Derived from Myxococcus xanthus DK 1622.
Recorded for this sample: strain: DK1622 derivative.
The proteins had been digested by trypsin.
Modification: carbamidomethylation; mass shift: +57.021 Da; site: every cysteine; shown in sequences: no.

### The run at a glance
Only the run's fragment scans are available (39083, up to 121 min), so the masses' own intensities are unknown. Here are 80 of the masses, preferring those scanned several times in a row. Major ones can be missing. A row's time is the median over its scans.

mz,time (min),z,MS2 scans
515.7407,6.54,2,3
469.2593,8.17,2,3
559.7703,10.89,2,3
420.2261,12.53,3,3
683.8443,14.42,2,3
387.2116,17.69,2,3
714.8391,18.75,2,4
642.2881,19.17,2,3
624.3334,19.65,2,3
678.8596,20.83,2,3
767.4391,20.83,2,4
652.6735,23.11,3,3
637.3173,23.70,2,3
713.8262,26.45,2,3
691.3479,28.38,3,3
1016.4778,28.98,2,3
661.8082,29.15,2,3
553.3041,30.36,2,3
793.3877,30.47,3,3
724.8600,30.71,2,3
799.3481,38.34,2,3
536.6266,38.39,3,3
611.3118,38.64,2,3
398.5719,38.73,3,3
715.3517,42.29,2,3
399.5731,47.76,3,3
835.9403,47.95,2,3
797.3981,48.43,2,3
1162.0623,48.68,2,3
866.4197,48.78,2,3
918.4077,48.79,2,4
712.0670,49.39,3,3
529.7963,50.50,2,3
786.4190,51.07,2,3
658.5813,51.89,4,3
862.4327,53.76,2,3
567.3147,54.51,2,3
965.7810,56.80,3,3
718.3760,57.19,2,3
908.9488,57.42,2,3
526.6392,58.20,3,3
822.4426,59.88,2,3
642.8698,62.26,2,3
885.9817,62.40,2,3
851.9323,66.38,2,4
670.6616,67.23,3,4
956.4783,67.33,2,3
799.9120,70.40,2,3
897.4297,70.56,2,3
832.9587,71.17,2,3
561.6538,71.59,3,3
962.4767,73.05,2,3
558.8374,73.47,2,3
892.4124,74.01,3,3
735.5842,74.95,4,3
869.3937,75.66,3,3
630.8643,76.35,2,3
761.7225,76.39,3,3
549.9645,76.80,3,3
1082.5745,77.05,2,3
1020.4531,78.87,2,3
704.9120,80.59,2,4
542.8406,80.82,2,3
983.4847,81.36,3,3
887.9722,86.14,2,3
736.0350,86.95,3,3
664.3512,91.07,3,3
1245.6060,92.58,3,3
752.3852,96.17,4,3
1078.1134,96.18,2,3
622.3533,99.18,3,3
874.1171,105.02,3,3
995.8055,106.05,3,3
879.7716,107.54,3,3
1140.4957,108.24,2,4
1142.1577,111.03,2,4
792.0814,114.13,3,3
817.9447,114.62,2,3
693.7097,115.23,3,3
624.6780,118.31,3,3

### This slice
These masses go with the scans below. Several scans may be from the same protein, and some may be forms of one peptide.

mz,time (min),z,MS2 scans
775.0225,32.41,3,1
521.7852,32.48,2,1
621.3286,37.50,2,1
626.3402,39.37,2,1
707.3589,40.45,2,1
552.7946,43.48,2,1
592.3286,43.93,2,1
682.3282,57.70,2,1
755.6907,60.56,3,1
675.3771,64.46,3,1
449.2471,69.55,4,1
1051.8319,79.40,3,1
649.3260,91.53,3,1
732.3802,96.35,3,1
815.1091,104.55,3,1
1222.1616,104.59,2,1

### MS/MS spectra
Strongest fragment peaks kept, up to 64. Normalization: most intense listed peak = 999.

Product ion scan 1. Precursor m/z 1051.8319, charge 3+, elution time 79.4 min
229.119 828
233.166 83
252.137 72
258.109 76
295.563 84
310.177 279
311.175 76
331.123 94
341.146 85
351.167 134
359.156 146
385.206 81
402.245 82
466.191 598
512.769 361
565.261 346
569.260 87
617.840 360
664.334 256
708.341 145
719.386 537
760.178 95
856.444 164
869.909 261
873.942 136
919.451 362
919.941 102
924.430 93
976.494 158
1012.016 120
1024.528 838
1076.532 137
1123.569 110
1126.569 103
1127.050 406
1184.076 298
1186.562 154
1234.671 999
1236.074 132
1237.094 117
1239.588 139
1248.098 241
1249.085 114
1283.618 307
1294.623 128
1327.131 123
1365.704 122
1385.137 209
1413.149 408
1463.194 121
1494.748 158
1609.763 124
Ions assigned:
402.245	y(3) +QVR
719.386	y(6) +GPY
856.444	y(7) +H
1024.528	y(9) +PA
512.769	y(9)++
1234.671	y(11) +PL
617.840	y(11)++
1365.704	y(12) +M
1494.748	y(13) +E
1609.763	y(14) +D
869.909	y(15)++ +E
919.451	y(16)++ +V
1126.569	y(20)++
1184.076	y(21)++ +D
1248.098	y(22)++ +Q
1283.618	y(23)++ +A
1327.131	y(24)++ +S
1413.149	y(26)++ +GN[Deamidated]
229.119	b(2) +EV
385.206	b(4) +VG
1239.588	y(22)-NH3++
310.177	b(3)-H2O
569.260	b(6)-H2O
331.123	GN[Deamidated]SA internal
359.156	VGN[Deamidated]S internal
Proposed peptide: EVVGN[Deamidated]SAQDTEALVEDEMPLPAHGPYQVR at M+1
Confidence in the match: fairly confident

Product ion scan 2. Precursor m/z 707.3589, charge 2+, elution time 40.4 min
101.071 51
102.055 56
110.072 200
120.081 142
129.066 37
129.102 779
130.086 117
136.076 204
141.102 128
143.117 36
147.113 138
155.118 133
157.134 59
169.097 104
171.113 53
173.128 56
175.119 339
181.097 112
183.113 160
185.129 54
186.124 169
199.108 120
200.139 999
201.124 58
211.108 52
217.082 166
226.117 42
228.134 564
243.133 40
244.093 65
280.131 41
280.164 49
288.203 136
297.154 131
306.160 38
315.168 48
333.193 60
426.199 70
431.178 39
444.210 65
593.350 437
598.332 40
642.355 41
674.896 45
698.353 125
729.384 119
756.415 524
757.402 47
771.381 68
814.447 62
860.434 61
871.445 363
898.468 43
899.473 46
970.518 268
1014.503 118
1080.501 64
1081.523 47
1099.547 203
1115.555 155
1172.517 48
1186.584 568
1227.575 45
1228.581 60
Ions assigned:
175.119	y(1) +R
288.203	y(2) +L
593.350	y(5) +PAH
756.415	y(6) +Y
871.445	y(7) +D
970.518	y(8) +V
1099.547	y(9) +E
1186.584	y(10) +S
228.134	b(2) +NL
315.168	b(3) +S
444.210	b(4) +E
211.108	b(2)-NH3
297.154	b(3)-H2O
426.199	b(4)-H2O
200.139	a(2)
698.353	precursor-H2O++
141.102	PA-CO internal
169.097	PA internal
173.128	LS-CO internal
183.113	LS-H2O internal
201.124	LS internal
217.082	SE internal
431.178	SEVD internal
102.055	E immonium
110.072	H immonium
136.076	Y immonium
Proposed peptide: NLSEVDYPAHLR
Confidence in the match: confident

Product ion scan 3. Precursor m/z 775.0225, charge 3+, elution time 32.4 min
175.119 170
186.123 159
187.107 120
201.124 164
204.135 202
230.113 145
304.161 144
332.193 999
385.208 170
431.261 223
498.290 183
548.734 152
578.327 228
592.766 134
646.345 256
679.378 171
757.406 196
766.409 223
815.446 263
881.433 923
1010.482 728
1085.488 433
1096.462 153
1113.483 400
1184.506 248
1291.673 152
Ions assigned:
204.135	y(2) +GK
332.193	y(4) +GA
431.261	y(5) +V
578.327	y(6) +F
679.378	y(7) +T
766.409	y(8) +S
881.433	y(9) +N[Deamidated]
1010.482	y(10) +E
1113.483	b(11)
1184.506	b(12) +A
592.766	b(12)++
186.123	y(2)-H2O
187.107	y(2)-NH3
1096.462	b(11)-NH3
548.734	b(11)-NH3++
1085.488	a(11)
Proposed peptide: TGSDTAHSELNAQEN[Deamidated]STFVGAGK at M+1
Confidence in the match: fairly confident

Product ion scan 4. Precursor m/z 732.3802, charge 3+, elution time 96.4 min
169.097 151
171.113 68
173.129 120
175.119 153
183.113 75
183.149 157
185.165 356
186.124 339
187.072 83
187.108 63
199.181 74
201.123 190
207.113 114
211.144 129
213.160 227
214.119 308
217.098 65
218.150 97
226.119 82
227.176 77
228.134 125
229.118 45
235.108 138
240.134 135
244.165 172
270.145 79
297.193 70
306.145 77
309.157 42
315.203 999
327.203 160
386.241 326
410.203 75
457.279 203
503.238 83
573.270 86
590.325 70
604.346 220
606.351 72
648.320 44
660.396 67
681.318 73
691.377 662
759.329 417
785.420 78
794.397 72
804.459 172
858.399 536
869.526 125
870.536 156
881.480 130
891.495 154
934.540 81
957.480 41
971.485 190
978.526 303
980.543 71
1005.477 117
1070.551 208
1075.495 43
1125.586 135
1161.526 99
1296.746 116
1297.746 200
Ions assigned:
218.150	y(2) +AK
315.203	y(3) +P
386.241	y(4) +A
457.279	y(5) +A
604.346	y(6) +F
691.377	y(7) +S
804.459	y(8) +L
891.495	y(9) +S
978.526	y(10) +S
1125.586	y(11) +F
213.160	b(2) +VL
785.420	b(7)
971.485	b(9) +GE
1070.551	b(10) +V
201.123	y(2)-NH3
297.193	y(3)-H2O
185.165	a(2)
169.097	AP internal
183.149	LP-CO internal
187.072	GE internal
207.113	FS-CO internal
211.144	LP internal
217.098	FS-H2O internal
229.118	EV internal
235.108	FS internal
240.134	AAP internal
306.145	SFA internal
309.157	PPN internal
410.203	PPNT internal
573.270	PPNTY internal
Proposed peptide: VLPPNTYGEVFSSLSFAAPAK
Confidence in the match: fairly confident

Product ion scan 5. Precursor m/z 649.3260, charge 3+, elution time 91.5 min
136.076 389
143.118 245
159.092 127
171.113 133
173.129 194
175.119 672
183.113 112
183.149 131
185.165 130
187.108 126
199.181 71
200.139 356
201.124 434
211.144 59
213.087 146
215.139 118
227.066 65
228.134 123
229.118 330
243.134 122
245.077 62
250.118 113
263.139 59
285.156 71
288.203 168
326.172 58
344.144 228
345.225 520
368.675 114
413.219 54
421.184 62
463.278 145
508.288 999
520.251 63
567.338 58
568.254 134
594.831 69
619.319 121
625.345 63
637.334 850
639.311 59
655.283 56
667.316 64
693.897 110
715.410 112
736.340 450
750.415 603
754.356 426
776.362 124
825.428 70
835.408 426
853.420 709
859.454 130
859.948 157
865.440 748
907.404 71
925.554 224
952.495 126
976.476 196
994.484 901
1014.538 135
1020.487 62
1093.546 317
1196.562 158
Ions assigned:
175.119	y(1) +R
288.203	y(2) +I
345.225	y(3) +G
508.288	y(4) +Y
637.334	y(5) +E
750.415	y(6) +L
865.440	y(7) +D
994.484	y(8) +E
1093.546	y(9) +V
520.251	b(5)
667.316	b(6) +F
754.356	b(7) +S
853.420	b(8) +V
952.495	b(9) +V
1196.562	b(11) +ED
619.319	y(5)-H2O
976.476	y(8)-H2O
736.340	b(7)-H2O
368.675	b(7)-H2O++
835.408	b(8)-H2O
825.428	a(8)
143.118	GI-CO internal
171.113	GI internal
187.108	SV internal
201.124	VE-CO internal
215.139	LE-CO internal
227.066	ED-H2O internal
229.118	VE internal
243.134	LE internal
245.077	ED internal
344.144	VED internal
421.184	PHDA internal
568.254	PHDAF internal
655.283	PHDAFS internal
136.076	Y immonium
Proposed peptide: VPHDAFSVVEDLEYGIR
Confidence in the match: confident
Likely interfering peptide: KVSSMQDMIPLLEQVAR, 3+, precursor 649.01. Ions: y(6) 715.410, b(7) 776.362, b(8) 907.404, b(9) 1020.487

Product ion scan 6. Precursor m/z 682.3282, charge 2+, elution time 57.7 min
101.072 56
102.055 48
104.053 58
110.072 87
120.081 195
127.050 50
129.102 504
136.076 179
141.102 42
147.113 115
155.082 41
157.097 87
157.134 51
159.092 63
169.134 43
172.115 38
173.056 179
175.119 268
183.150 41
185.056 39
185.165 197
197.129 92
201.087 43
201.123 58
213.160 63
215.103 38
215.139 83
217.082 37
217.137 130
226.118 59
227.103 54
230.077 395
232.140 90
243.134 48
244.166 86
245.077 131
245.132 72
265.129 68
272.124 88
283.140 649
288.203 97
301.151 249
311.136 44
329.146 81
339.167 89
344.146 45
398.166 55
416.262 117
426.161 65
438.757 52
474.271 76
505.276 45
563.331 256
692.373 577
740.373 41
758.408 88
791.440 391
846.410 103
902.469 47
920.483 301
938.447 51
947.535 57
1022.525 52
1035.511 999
Ions assigned:
175.119	y(1) +R
288.203	y(2) +L
416.262	y(3) +Q
563.331	y(4) +F
692.373	y(5) +E
791.440	y(6) +V
920.483	y(7) +E
1035.511	y(8) +D
173.056	b(2) +GD
230.077	b(3) +G
329.146	b(4) +V
902.469	y(7)-H2O
311.136	b(4)-H2O
426.161	b(5)-H2O
301.151	a(4)
129.102	GV-CO internal
157.097	GV internal
215.103	VD internal
217.082	DE-CO internal
245.077	DE internal
272.124	DGV internal
344.146	VDE internal
101.072	Q immonium
102.055	E immonium
120.081	F immonium
Proposed peptide: GDGVDEVEFQLR
Confidence in the match: confident

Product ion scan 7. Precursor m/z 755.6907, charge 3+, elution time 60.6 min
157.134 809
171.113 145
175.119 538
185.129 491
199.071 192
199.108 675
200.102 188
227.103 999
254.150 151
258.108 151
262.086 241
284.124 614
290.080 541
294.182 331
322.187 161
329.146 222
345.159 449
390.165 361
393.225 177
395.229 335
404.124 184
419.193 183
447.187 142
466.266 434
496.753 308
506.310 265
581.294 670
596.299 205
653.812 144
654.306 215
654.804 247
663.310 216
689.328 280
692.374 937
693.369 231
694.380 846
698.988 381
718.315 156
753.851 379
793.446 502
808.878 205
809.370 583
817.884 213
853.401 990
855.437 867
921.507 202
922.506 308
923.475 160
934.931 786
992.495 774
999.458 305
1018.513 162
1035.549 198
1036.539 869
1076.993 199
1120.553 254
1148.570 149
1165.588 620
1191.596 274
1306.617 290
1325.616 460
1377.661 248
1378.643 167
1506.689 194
Ions assigned:
175.119	y(1) +R
322.187	y(2) +F
393.225	y(3) +A
506.310	y(4) +L
692.374	y(6) +GE
855.437	y(7) +Y
992.495	y(8) +H
496.753	y(8)++
1120.553	y(9) +Q
1191.596	y(10) +A
596.299	y(10)++
1306.617	y(11) +D
653.812	y(11)++
1377.661	y(12) +A
689.328	y(12)++
1506.689	y(13) +E
753.851	y(13)++
817.884	y(14)++ +Q
853.401	y(15)++ +A
934.931	y(16)++ +Y
999.458	y(17)++ +E
698.988	y(18)+++ +P
171.113	b(2) +LG
808.878	y(14)-H2O++
809.370	y(14)-NH3++
258.108	ADA internal
284.124	GPE internal
329.146	AQE internal
390.165	PEY internal
447.187	GPEY internal
Proposed peptide: LGPEYAQEADAQHYGELAFR
Confidence in the match: confident

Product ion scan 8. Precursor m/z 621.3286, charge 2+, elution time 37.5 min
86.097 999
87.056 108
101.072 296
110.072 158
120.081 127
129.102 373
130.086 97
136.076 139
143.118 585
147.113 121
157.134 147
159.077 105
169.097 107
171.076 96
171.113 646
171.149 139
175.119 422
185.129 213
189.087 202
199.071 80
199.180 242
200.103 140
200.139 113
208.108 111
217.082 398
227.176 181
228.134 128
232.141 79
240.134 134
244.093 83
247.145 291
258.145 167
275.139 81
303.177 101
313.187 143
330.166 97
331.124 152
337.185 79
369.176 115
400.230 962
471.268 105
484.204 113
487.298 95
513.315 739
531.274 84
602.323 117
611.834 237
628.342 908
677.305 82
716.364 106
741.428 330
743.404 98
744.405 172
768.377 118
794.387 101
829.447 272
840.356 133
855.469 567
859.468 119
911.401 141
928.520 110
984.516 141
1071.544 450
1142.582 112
Ions assigned:
175.119	y(1) +R
232.141	y(2) +G
303.177	y(3) +A
400.230	y(4) +P
513.315	y(5) +L
628.342	y(6) +D
741.428	y(7) +L
855.469	y(8) +N
984.516	y(9) +E
1071.544	y(10) +S
1142.582	y(11) +A
171.113	b(2) +VA
258.145	b(3) +S
240.134	b(3)-H2O
369.176	b(4)-H2O
484.204	b(5)-NH3
143.118	a(2)
159.077	AS internal
169.097	PA internal
189.087	SE-CO internal
199.071	SE-H2O internal
200.139	NL-CO internal
217.082	SE internal
228.134	NL internal
244.093	EN internal
331.124	SEN internal
86.097	L/I immonium
87.056	N immonium
Proposed peptide: VASENLDLPAGR
Confidence in the match: confident

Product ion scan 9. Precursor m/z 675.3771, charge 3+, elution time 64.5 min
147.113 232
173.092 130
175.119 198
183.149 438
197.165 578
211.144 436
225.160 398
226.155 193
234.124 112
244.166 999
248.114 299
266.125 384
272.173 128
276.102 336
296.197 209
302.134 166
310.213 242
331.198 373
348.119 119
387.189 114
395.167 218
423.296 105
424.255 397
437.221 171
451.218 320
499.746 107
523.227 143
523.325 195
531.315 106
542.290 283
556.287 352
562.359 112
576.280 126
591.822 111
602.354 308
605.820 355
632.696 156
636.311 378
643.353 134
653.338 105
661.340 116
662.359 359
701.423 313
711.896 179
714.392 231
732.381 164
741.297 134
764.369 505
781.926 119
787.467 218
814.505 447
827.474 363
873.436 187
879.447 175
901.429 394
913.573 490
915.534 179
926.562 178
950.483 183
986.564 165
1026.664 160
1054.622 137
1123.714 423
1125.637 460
Ions assigned:
147.113	y(1) +K
244.166	y(2) +P
331.198	y(3) +S
531.315	y(5) +SL
602.354	y(6) +A
701.423	y(7) +V
814.505	y(8) +L
913.573	y(9) +V
1026.664	y(10) +L
1123.714	y(11) +P
562.359	y(11)++
632.696	y(17)+++
266.125	b(3) +GAH
395.167	b(4) +E
523.227	b(5) +Q
636.311	b(6) +L
764.369	b(7) +Q
901.429	b(8) +H
451.218	b(8)++
499.746	b(9)++ +P
556.287	b(10)++ +L
605.820	b(11)++ +V
662.359	b(12)++ +L
711.896	b(13)++ +V
226.155	y(2)-H2O
248.114	b(3)-H2O
781.926	b(15)-H2O++
873.436	a(8)
183.149	PL-CO internal
211.144	PL internal
310.213	PLV internal
423.296	PLVL internal
Proposed peptide: GAHEQLQHPLVLVASLSPK
Confidence in the match: fairly confident

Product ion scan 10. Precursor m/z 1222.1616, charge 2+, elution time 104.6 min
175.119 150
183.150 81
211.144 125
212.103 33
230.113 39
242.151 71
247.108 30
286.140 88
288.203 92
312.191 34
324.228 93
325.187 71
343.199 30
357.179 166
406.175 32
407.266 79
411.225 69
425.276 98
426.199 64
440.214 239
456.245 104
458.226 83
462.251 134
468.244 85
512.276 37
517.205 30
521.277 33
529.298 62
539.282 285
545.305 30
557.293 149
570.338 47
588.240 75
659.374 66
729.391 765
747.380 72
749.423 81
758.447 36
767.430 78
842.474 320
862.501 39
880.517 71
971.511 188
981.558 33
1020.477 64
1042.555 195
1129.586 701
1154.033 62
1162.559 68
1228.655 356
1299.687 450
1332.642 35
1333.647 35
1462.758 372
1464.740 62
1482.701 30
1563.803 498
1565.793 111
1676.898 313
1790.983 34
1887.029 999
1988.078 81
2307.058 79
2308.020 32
Ions assigned:
175.119	y(1) +R
288.203	y(2) +L
545.305	y(4) +QE
729.391	y(6) +PS
842.474	y(7) +L
971.511	y(8) +E
1042.555	y(9) +A
1129.586	y(10) +S
1228.655	y(11) +V
1299.687	y(12) +A
1462.758	y(13) +Y
1563.803	y(14) +T
1676.898	y(15) +L
1887.029	y(17) +PI
1988.078	y(18) +T
456.245	b(5)
557.293	b(6) +T
767.430	b(8) +PI
880.517	b(9) +L
981.558	b(10) +T
539.282	b(6)-H2O
749.423	b(8)-H2O
862.501	b(9)-H2O
529.298	a(6)
183.150	PI-CO internal
211.144	PI internal
212.103	GAT-H2O internal
230.113	GAT internal
242.151	LGA internal
286.140	DLG internal
312.191	TPI internal
324.228	PIL internal
343.199	LGAT internal
357.179	DLGA internal
411.225	AELP internal
425.276	TPIL internal
458.226	SQEL internal
659.374	PILTYA internal
Proposed peptide: VDLGATPILTYAVSAELPSQELR
Confidence in the match: confident
Likely interfering peptide: QYNQAVIALMEVPESETHMYGIAAGTDLGDGVMR, 3+, precursor 1222.92. Ions: b(3) 406.175, y(4) 462.251, y(7) 747.380, y(10) 1020.477, y(12) 1162.559

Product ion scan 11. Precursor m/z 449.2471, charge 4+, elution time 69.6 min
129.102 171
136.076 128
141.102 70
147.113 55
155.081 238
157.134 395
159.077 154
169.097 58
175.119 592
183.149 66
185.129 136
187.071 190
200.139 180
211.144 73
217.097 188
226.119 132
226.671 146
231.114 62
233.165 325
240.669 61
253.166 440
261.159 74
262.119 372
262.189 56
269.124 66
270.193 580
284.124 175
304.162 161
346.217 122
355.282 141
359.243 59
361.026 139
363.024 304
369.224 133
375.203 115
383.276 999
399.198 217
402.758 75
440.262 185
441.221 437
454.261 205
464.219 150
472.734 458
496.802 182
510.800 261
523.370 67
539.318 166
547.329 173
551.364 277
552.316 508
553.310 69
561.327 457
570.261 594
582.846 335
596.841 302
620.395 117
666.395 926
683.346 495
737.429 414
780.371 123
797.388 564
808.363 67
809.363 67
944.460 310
Ions assigned:
175.119	y(1) +R
304.162	y(2) +E
441.221	y(3) +H
570.261	y(4) +E
683.346	y(5) +I
797.388	y(6) +N
399.198	y(6)++
944.460	y(7) +F
472.734	y(7)++
270.193	b(2) +LR
383.276	b(3) +I
240.669	b(4)++ +P
551.364	b(5) +A
666.395	b(6) +D
737.429	b(7) +A
369.224	b(7)++
780.371	y(6)-NH3
464.219	y(7)-NH3++
253.166	b(2)-NH3
355.282	a(3)
523.370	a(5)
141.102	PA-CO internal
157.134	AL-CO internal
159.077	AD-CO internal
169.097	PA internal
183.149	IP-CO internal
185.129	AL internal
187.071	AD internal
211.144	IP internal
233.165	LF-CO internal
261.159	LF internal
262.119	FN internal
284.124	PAD internal
375.203	LFN internal
Proposed peptide: LRIPADALFNIEHER
Confidence in the match: confident

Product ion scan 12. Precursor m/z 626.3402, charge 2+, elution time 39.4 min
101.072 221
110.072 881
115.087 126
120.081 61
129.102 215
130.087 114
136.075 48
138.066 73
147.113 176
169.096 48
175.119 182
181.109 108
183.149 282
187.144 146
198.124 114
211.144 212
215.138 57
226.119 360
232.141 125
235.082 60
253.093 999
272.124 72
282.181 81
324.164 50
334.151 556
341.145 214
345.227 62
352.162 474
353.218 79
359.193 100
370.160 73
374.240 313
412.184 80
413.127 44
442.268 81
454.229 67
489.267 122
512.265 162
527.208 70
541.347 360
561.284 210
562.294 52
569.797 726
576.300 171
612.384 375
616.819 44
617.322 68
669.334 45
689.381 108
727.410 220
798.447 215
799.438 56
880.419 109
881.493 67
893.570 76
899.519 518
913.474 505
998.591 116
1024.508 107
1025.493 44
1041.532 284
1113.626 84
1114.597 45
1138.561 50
Ions assigned:
175.119	y(1) +R
232.141	y(2) +G
345.227	y(3) +I
541.347	y(5) +PV
612.384	y(6) +A
727.410	y(7) +D
798.447	y(8) +A
913.474	y(9) +D
1041.532	y(10) +Q
569.797	y(11)++ +P
211.144	b(2) +LP
454.229	b(4) +QD
1024.508	y(10)-NH3
512.265	y(10)-H2O++
561.284	y(11)-NH3++
183.149	a(2)
341.145	PQD internal
412.184	PQDA internal
527.208	PQDAD internal
101.072	Q immonium
Proposed peptide: LPQDADAPVIGR
Confidence in the match: confident

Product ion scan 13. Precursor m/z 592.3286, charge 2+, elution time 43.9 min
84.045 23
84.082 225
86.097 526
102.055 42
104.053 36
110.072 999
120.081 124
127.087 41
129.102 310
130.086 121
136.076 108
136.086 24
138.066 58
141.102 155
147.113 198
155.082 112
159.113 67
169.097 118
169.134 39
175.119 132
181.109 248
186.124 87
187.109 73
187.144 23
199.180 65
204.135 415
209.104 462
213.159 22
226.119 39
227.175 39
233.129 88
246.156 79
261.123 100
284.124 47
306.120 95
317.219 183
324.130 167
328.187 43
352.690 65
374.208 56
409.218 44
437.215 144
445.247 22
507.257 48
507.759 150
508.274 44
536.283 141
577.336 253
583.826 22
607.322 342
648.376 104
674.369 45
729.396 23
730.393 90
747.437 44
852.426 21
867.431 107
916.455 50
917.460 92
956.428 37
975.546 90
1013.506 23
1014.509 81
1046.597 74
Ions assigned:
147.113	y(1) +K
204.135	y(2) +G
317.219	y(3) +L
577.336	y(5) +PY
648.376	y(6) +A
747.437	y(7) +V
975.546	y(9) +DL
1046.597	y(10) +A
209.104	b(2) +HA
324.130	b(3) +D
437.215	b(4) +L
536.283	b(5) +V
607.322	b(6) +A
352.690	b(7)++ +P
867.431	b(8) +Y
129.102	y(1)-H2O
130.086	y(1)-NH3
186.124	y(2)-H2O
187.109	y(2)-NH3
306.120	b(3)-H2O
181.109	a(2)
409.218	a(4)
141.102	AP-CO internal
169.097	AP internal
213.159	LV internal
233.129	PY-CO internal
261.123	PY internal
328.187	DLV internal
374.208	PYL internal
445.247	APYL internal
84.082	K-NH3 immonium
86.097	L/I immonium
110.072	H immonium
136.076	Y immonium
Proposed peptide: HADLVAPYLGK
Confidence in the match: confident

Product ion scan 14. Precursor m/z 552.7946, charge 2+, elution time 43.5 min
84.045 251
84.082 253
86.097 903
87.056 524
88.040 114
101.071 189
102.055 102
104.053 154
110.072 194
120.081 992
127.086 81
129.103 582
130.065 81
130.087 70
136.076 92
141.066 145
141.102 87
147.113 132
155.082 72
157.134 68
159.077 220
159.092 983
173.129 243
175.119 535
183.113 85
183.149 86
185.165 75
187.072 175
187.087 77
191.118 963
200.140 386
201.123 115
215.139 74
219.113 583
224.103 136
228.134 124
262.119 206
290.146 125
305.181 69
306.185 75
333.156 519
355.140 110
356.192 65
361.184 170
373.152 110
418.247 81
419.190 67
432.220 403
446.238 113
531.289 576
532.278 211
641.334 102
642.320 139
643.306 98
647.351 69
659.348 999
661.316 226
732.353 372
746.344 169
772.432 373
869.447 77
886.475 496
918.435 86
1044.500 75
Ions assigned:
175.119	y(1) +R
361.184	y(3) +GE
432.220	y(4) +A
531.289	y(5) +V
659.348	y(6) +Q
772.432	y(7) +I
886.475	y(8) +N
219.113	b(2) +AF
333.156	b(3) +N
446.238	b(4) +I
641.334	y(6)-H2O
642.320	y(6)-NH3
869.447	y(8)-NH3
191.118	a(2)
418.247	a(4)
200.140	NI-CO internal
228.134	NI internal
262.119	FN internal
356.192	NIQ internal
84.045	E-H2O immonium
86.097	L/I immonium
87.056	N immonium
101.071	Q immonium
102.055	E immonium
120.081	F immonium
Proposed peptide: AFNIQVAGER
Confidence in the match: confident
Likely interfering peptide: ADWAELEDR, 2+, precursor 552.75. Ions: b(2) 187.072, y(2) 290.146, b(3) 373.152, y(3) 419.190, y(5) 661.316, y(6) 732.353, y(7) 918.435

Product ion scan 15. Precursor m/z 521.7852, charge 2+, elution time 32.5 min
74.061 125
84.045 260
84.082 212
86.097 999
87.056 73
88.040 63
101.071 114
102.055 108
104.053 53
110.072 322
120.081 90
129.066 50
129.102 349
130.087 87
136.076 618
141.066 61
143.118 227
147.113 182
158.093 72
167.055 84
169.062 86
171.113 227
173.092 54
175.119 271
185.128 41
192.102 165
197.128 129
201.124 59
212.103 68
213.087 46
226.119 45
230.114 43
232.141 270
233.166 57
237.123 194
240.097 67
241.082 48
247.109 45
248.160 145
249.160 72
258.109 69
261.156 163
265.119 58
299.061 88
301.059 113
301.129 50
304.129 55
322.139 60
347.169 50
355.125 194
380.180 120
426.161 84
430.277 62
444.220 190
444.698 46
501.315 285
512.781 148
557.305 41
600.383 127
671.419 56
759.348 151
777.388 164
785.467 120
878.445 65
Ions assigned:
175.119	y(1) +R
430.277	y(4) +AAL
501.315	y(5) +A
600.383	y(6) +V
671.419	y(7) +A
785.467	y(8) +N
258.109	b(2) +QE
158.093	y(1)-NH3
240.097	b(2)-H2O
241.082	b(2)-NH3
355.125	b(3)-NH3
426.161	b(4)-NH3
101.071	a(1)
230.114	a(2)
512.781	precursor-H2O++
84.045	E-H2O immonium
86.097	L/I immonium
87.056	N immonium
102.055	E immonium
Proposed peptide: QENAVAAALR
Confidence in the match: confident

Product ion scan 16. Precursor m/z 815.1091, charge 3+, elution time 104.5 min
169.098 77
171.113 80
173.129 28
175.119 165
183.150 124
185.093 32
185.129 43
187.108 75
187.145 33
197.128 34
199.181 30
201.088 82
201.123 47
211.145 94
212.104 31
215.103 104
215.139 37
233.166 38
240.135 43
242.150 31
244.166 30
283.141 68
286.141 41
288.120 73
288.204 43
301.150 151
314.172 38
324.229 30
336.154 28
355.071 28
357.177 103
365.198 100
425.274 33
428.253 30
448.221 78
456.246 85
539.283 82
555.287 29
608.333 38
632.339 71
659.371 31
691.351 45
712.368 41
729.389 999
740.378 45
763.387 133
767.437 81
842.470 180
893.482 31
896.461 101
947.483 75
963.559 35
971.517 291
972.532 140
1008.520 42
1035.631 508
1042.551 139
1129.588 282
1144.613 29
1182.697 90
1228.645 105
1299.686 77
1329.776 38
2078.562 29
The same neutral mass as scan 10, at another charge and at about the same time. The peaks in common include scan 10's y(2), y(6), y(7), y(8), y(9), y(10), y(11) and y(12).
Ions assigned:
175.119	y(1) +R
288.204	y(2) +L
632.339	y(5) +SQE
729.389	y(6) +P
365.198	y(6)++
842.470	y(7) +L
971.517	y(8) +E
1042.551	y(9) +A
1129.588	y(10) +S
1228.645	y(11) +V
1299.686	y(12) +A
215.103	b(2) +VD
456.246	b(5) +LGA
767.437	b(8) +TPI
1144.613	b(11) +LTY
712.368	y(6)-NH3
539.283	b(6)-H2O
963.559	b(10)-H2O
187.108	a(2)
428.253	a(5)
171.113	LG internal
183.150	PI-CO internal
185.093	PS internal
187.145	LT-CO internal
197.128	LT-H2O internal
201.088	AE internal
211.145	PI internal
215.139	LT internal
242.150	LGA internal
286.141	DLG internal
288.120	SAE internal
314.172	AEL internal
324.229	PIL internal
336.154	TYA internal
357.177	DLGA internal
425.274	TPIL internal
Proposed peptide: VDLGATPILTYAVSAELPSQELR
Confidence in the match: confident
Likely interfering peptide: NSVFFPGGVLPLAVGR, 2+, precursor 815.46. Ions: b(3) 301.150, b(4) 448.221, y(11) 1035.631, y(12) 1182.697, y(13) 1329.776

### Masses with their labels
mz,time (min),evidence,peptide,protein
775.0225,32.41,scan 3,TGSDTAHSELNAQEN[Deamidated]STFVGAGK at M+1,Serine/threonine protein kinase (Q1D5D8)
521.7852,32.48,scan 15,QENAVAAALR,"Efflux transporter, AcrB/AcrD/AcrF family, inner membrane component (Q1DEI8)"
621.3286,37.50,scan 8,VASENLDLPAGR,"Efflux transporter, AcrB/AcrD/AcrF family, inner membrane component (Q1DEI8)"
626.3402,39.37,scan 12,LPQDADAPVIGR,"Efflux transporter, AcrB/AcrD/AcrF family, inner membrane component (Q1DEI8)"
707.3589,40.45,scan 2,NLSEVDYPAHLR,"Glycosyl transferase, group 2 family protein (Q1CVP5)"
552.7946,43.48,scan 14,AFNIQVAGER,Amphi-Trp domain-containing protein (Q1D8S0)
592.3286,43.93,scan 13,HADLVAPYLGK,DofA protein (Q1D8A7)
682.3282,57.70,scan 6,GDGVDEVEFQLR,Amphi-Trp domain-containing protein (Q1D8S0)
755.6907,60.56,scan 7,LGPEYAQEADAQHYGELAFR,Serine/threonine protein kinase (Q1D5D8)
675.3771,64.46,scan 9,GAHEQLQHPLVLVASLSPK,DofA protein (Q1D8A7)
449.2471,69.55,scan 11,LRIPADALFNIEHER,Amphi-Trp domain-containing protein (Q1D8S0)
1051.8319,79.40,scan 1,EVVGN[Deamidated]SAQDTEALVEDEMPLPAHGPYQVR at M+1,Serine/threonine protein kinase (Q1D5D8)
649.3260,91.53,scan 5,VPHDAFSVVEDLEYGIR,"Glycosyl transferase, group 2 family protein (Q1CVP5)"
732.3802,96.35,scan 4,VLPPNTYGEVFSSLSFAAPAK,Serine/threonine protein kinase (Q1D5D8)
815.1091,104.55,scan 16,VDLGATPILTYAVSAELPSQELR,"Efflux transporter, AcrB/AcrD/AcrF family, inner membrane component (Q1DEI8)"
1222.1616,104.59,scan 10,VDLGATPILTYAVSAELPSQELR,"Efflux transporter, AcrB/AcrD/AcrF family, inner membrane component (Q1DEI8)"

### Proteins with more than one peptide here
- Scans 1, 3, 4 and 7: 4 peptides of Serine/threonine protein kinase (MXAN_3955, Q1D5D8). These scans cover residues 120-142, 489-509, 582-601 and 630-658 of its 727 residues.
- Scans 2 and 5: 2 peptides of Glycosyl transferase, group 2 family protein (MXAN_7422, Q1CVP5). These scans cover residues 69-80 and 229-245 of its 414 residues.
- Scans 6, 11 and 14: 3 peptides of Amphi-Trp domain-containing protein (MXAN_2736, Q1D8S0). These scans cover residues 38-74 of its 78 residues.
- Scans 8, 10, 12, 15 and 16: 4 peptides of Efflux transporter, AcrB/AcrD/AcrF family, inner membrane component (MXAN_0667, Q1DEI8). These scans cover residues 119-153, 206-217 and 499-508 of its 1038 residues.
- Scans 9 and 13: 2 peptides of DofA protein (MXAN_2905, Q1D8A7). These scans cover residues 37-55 and 119-129 of its 148 residues.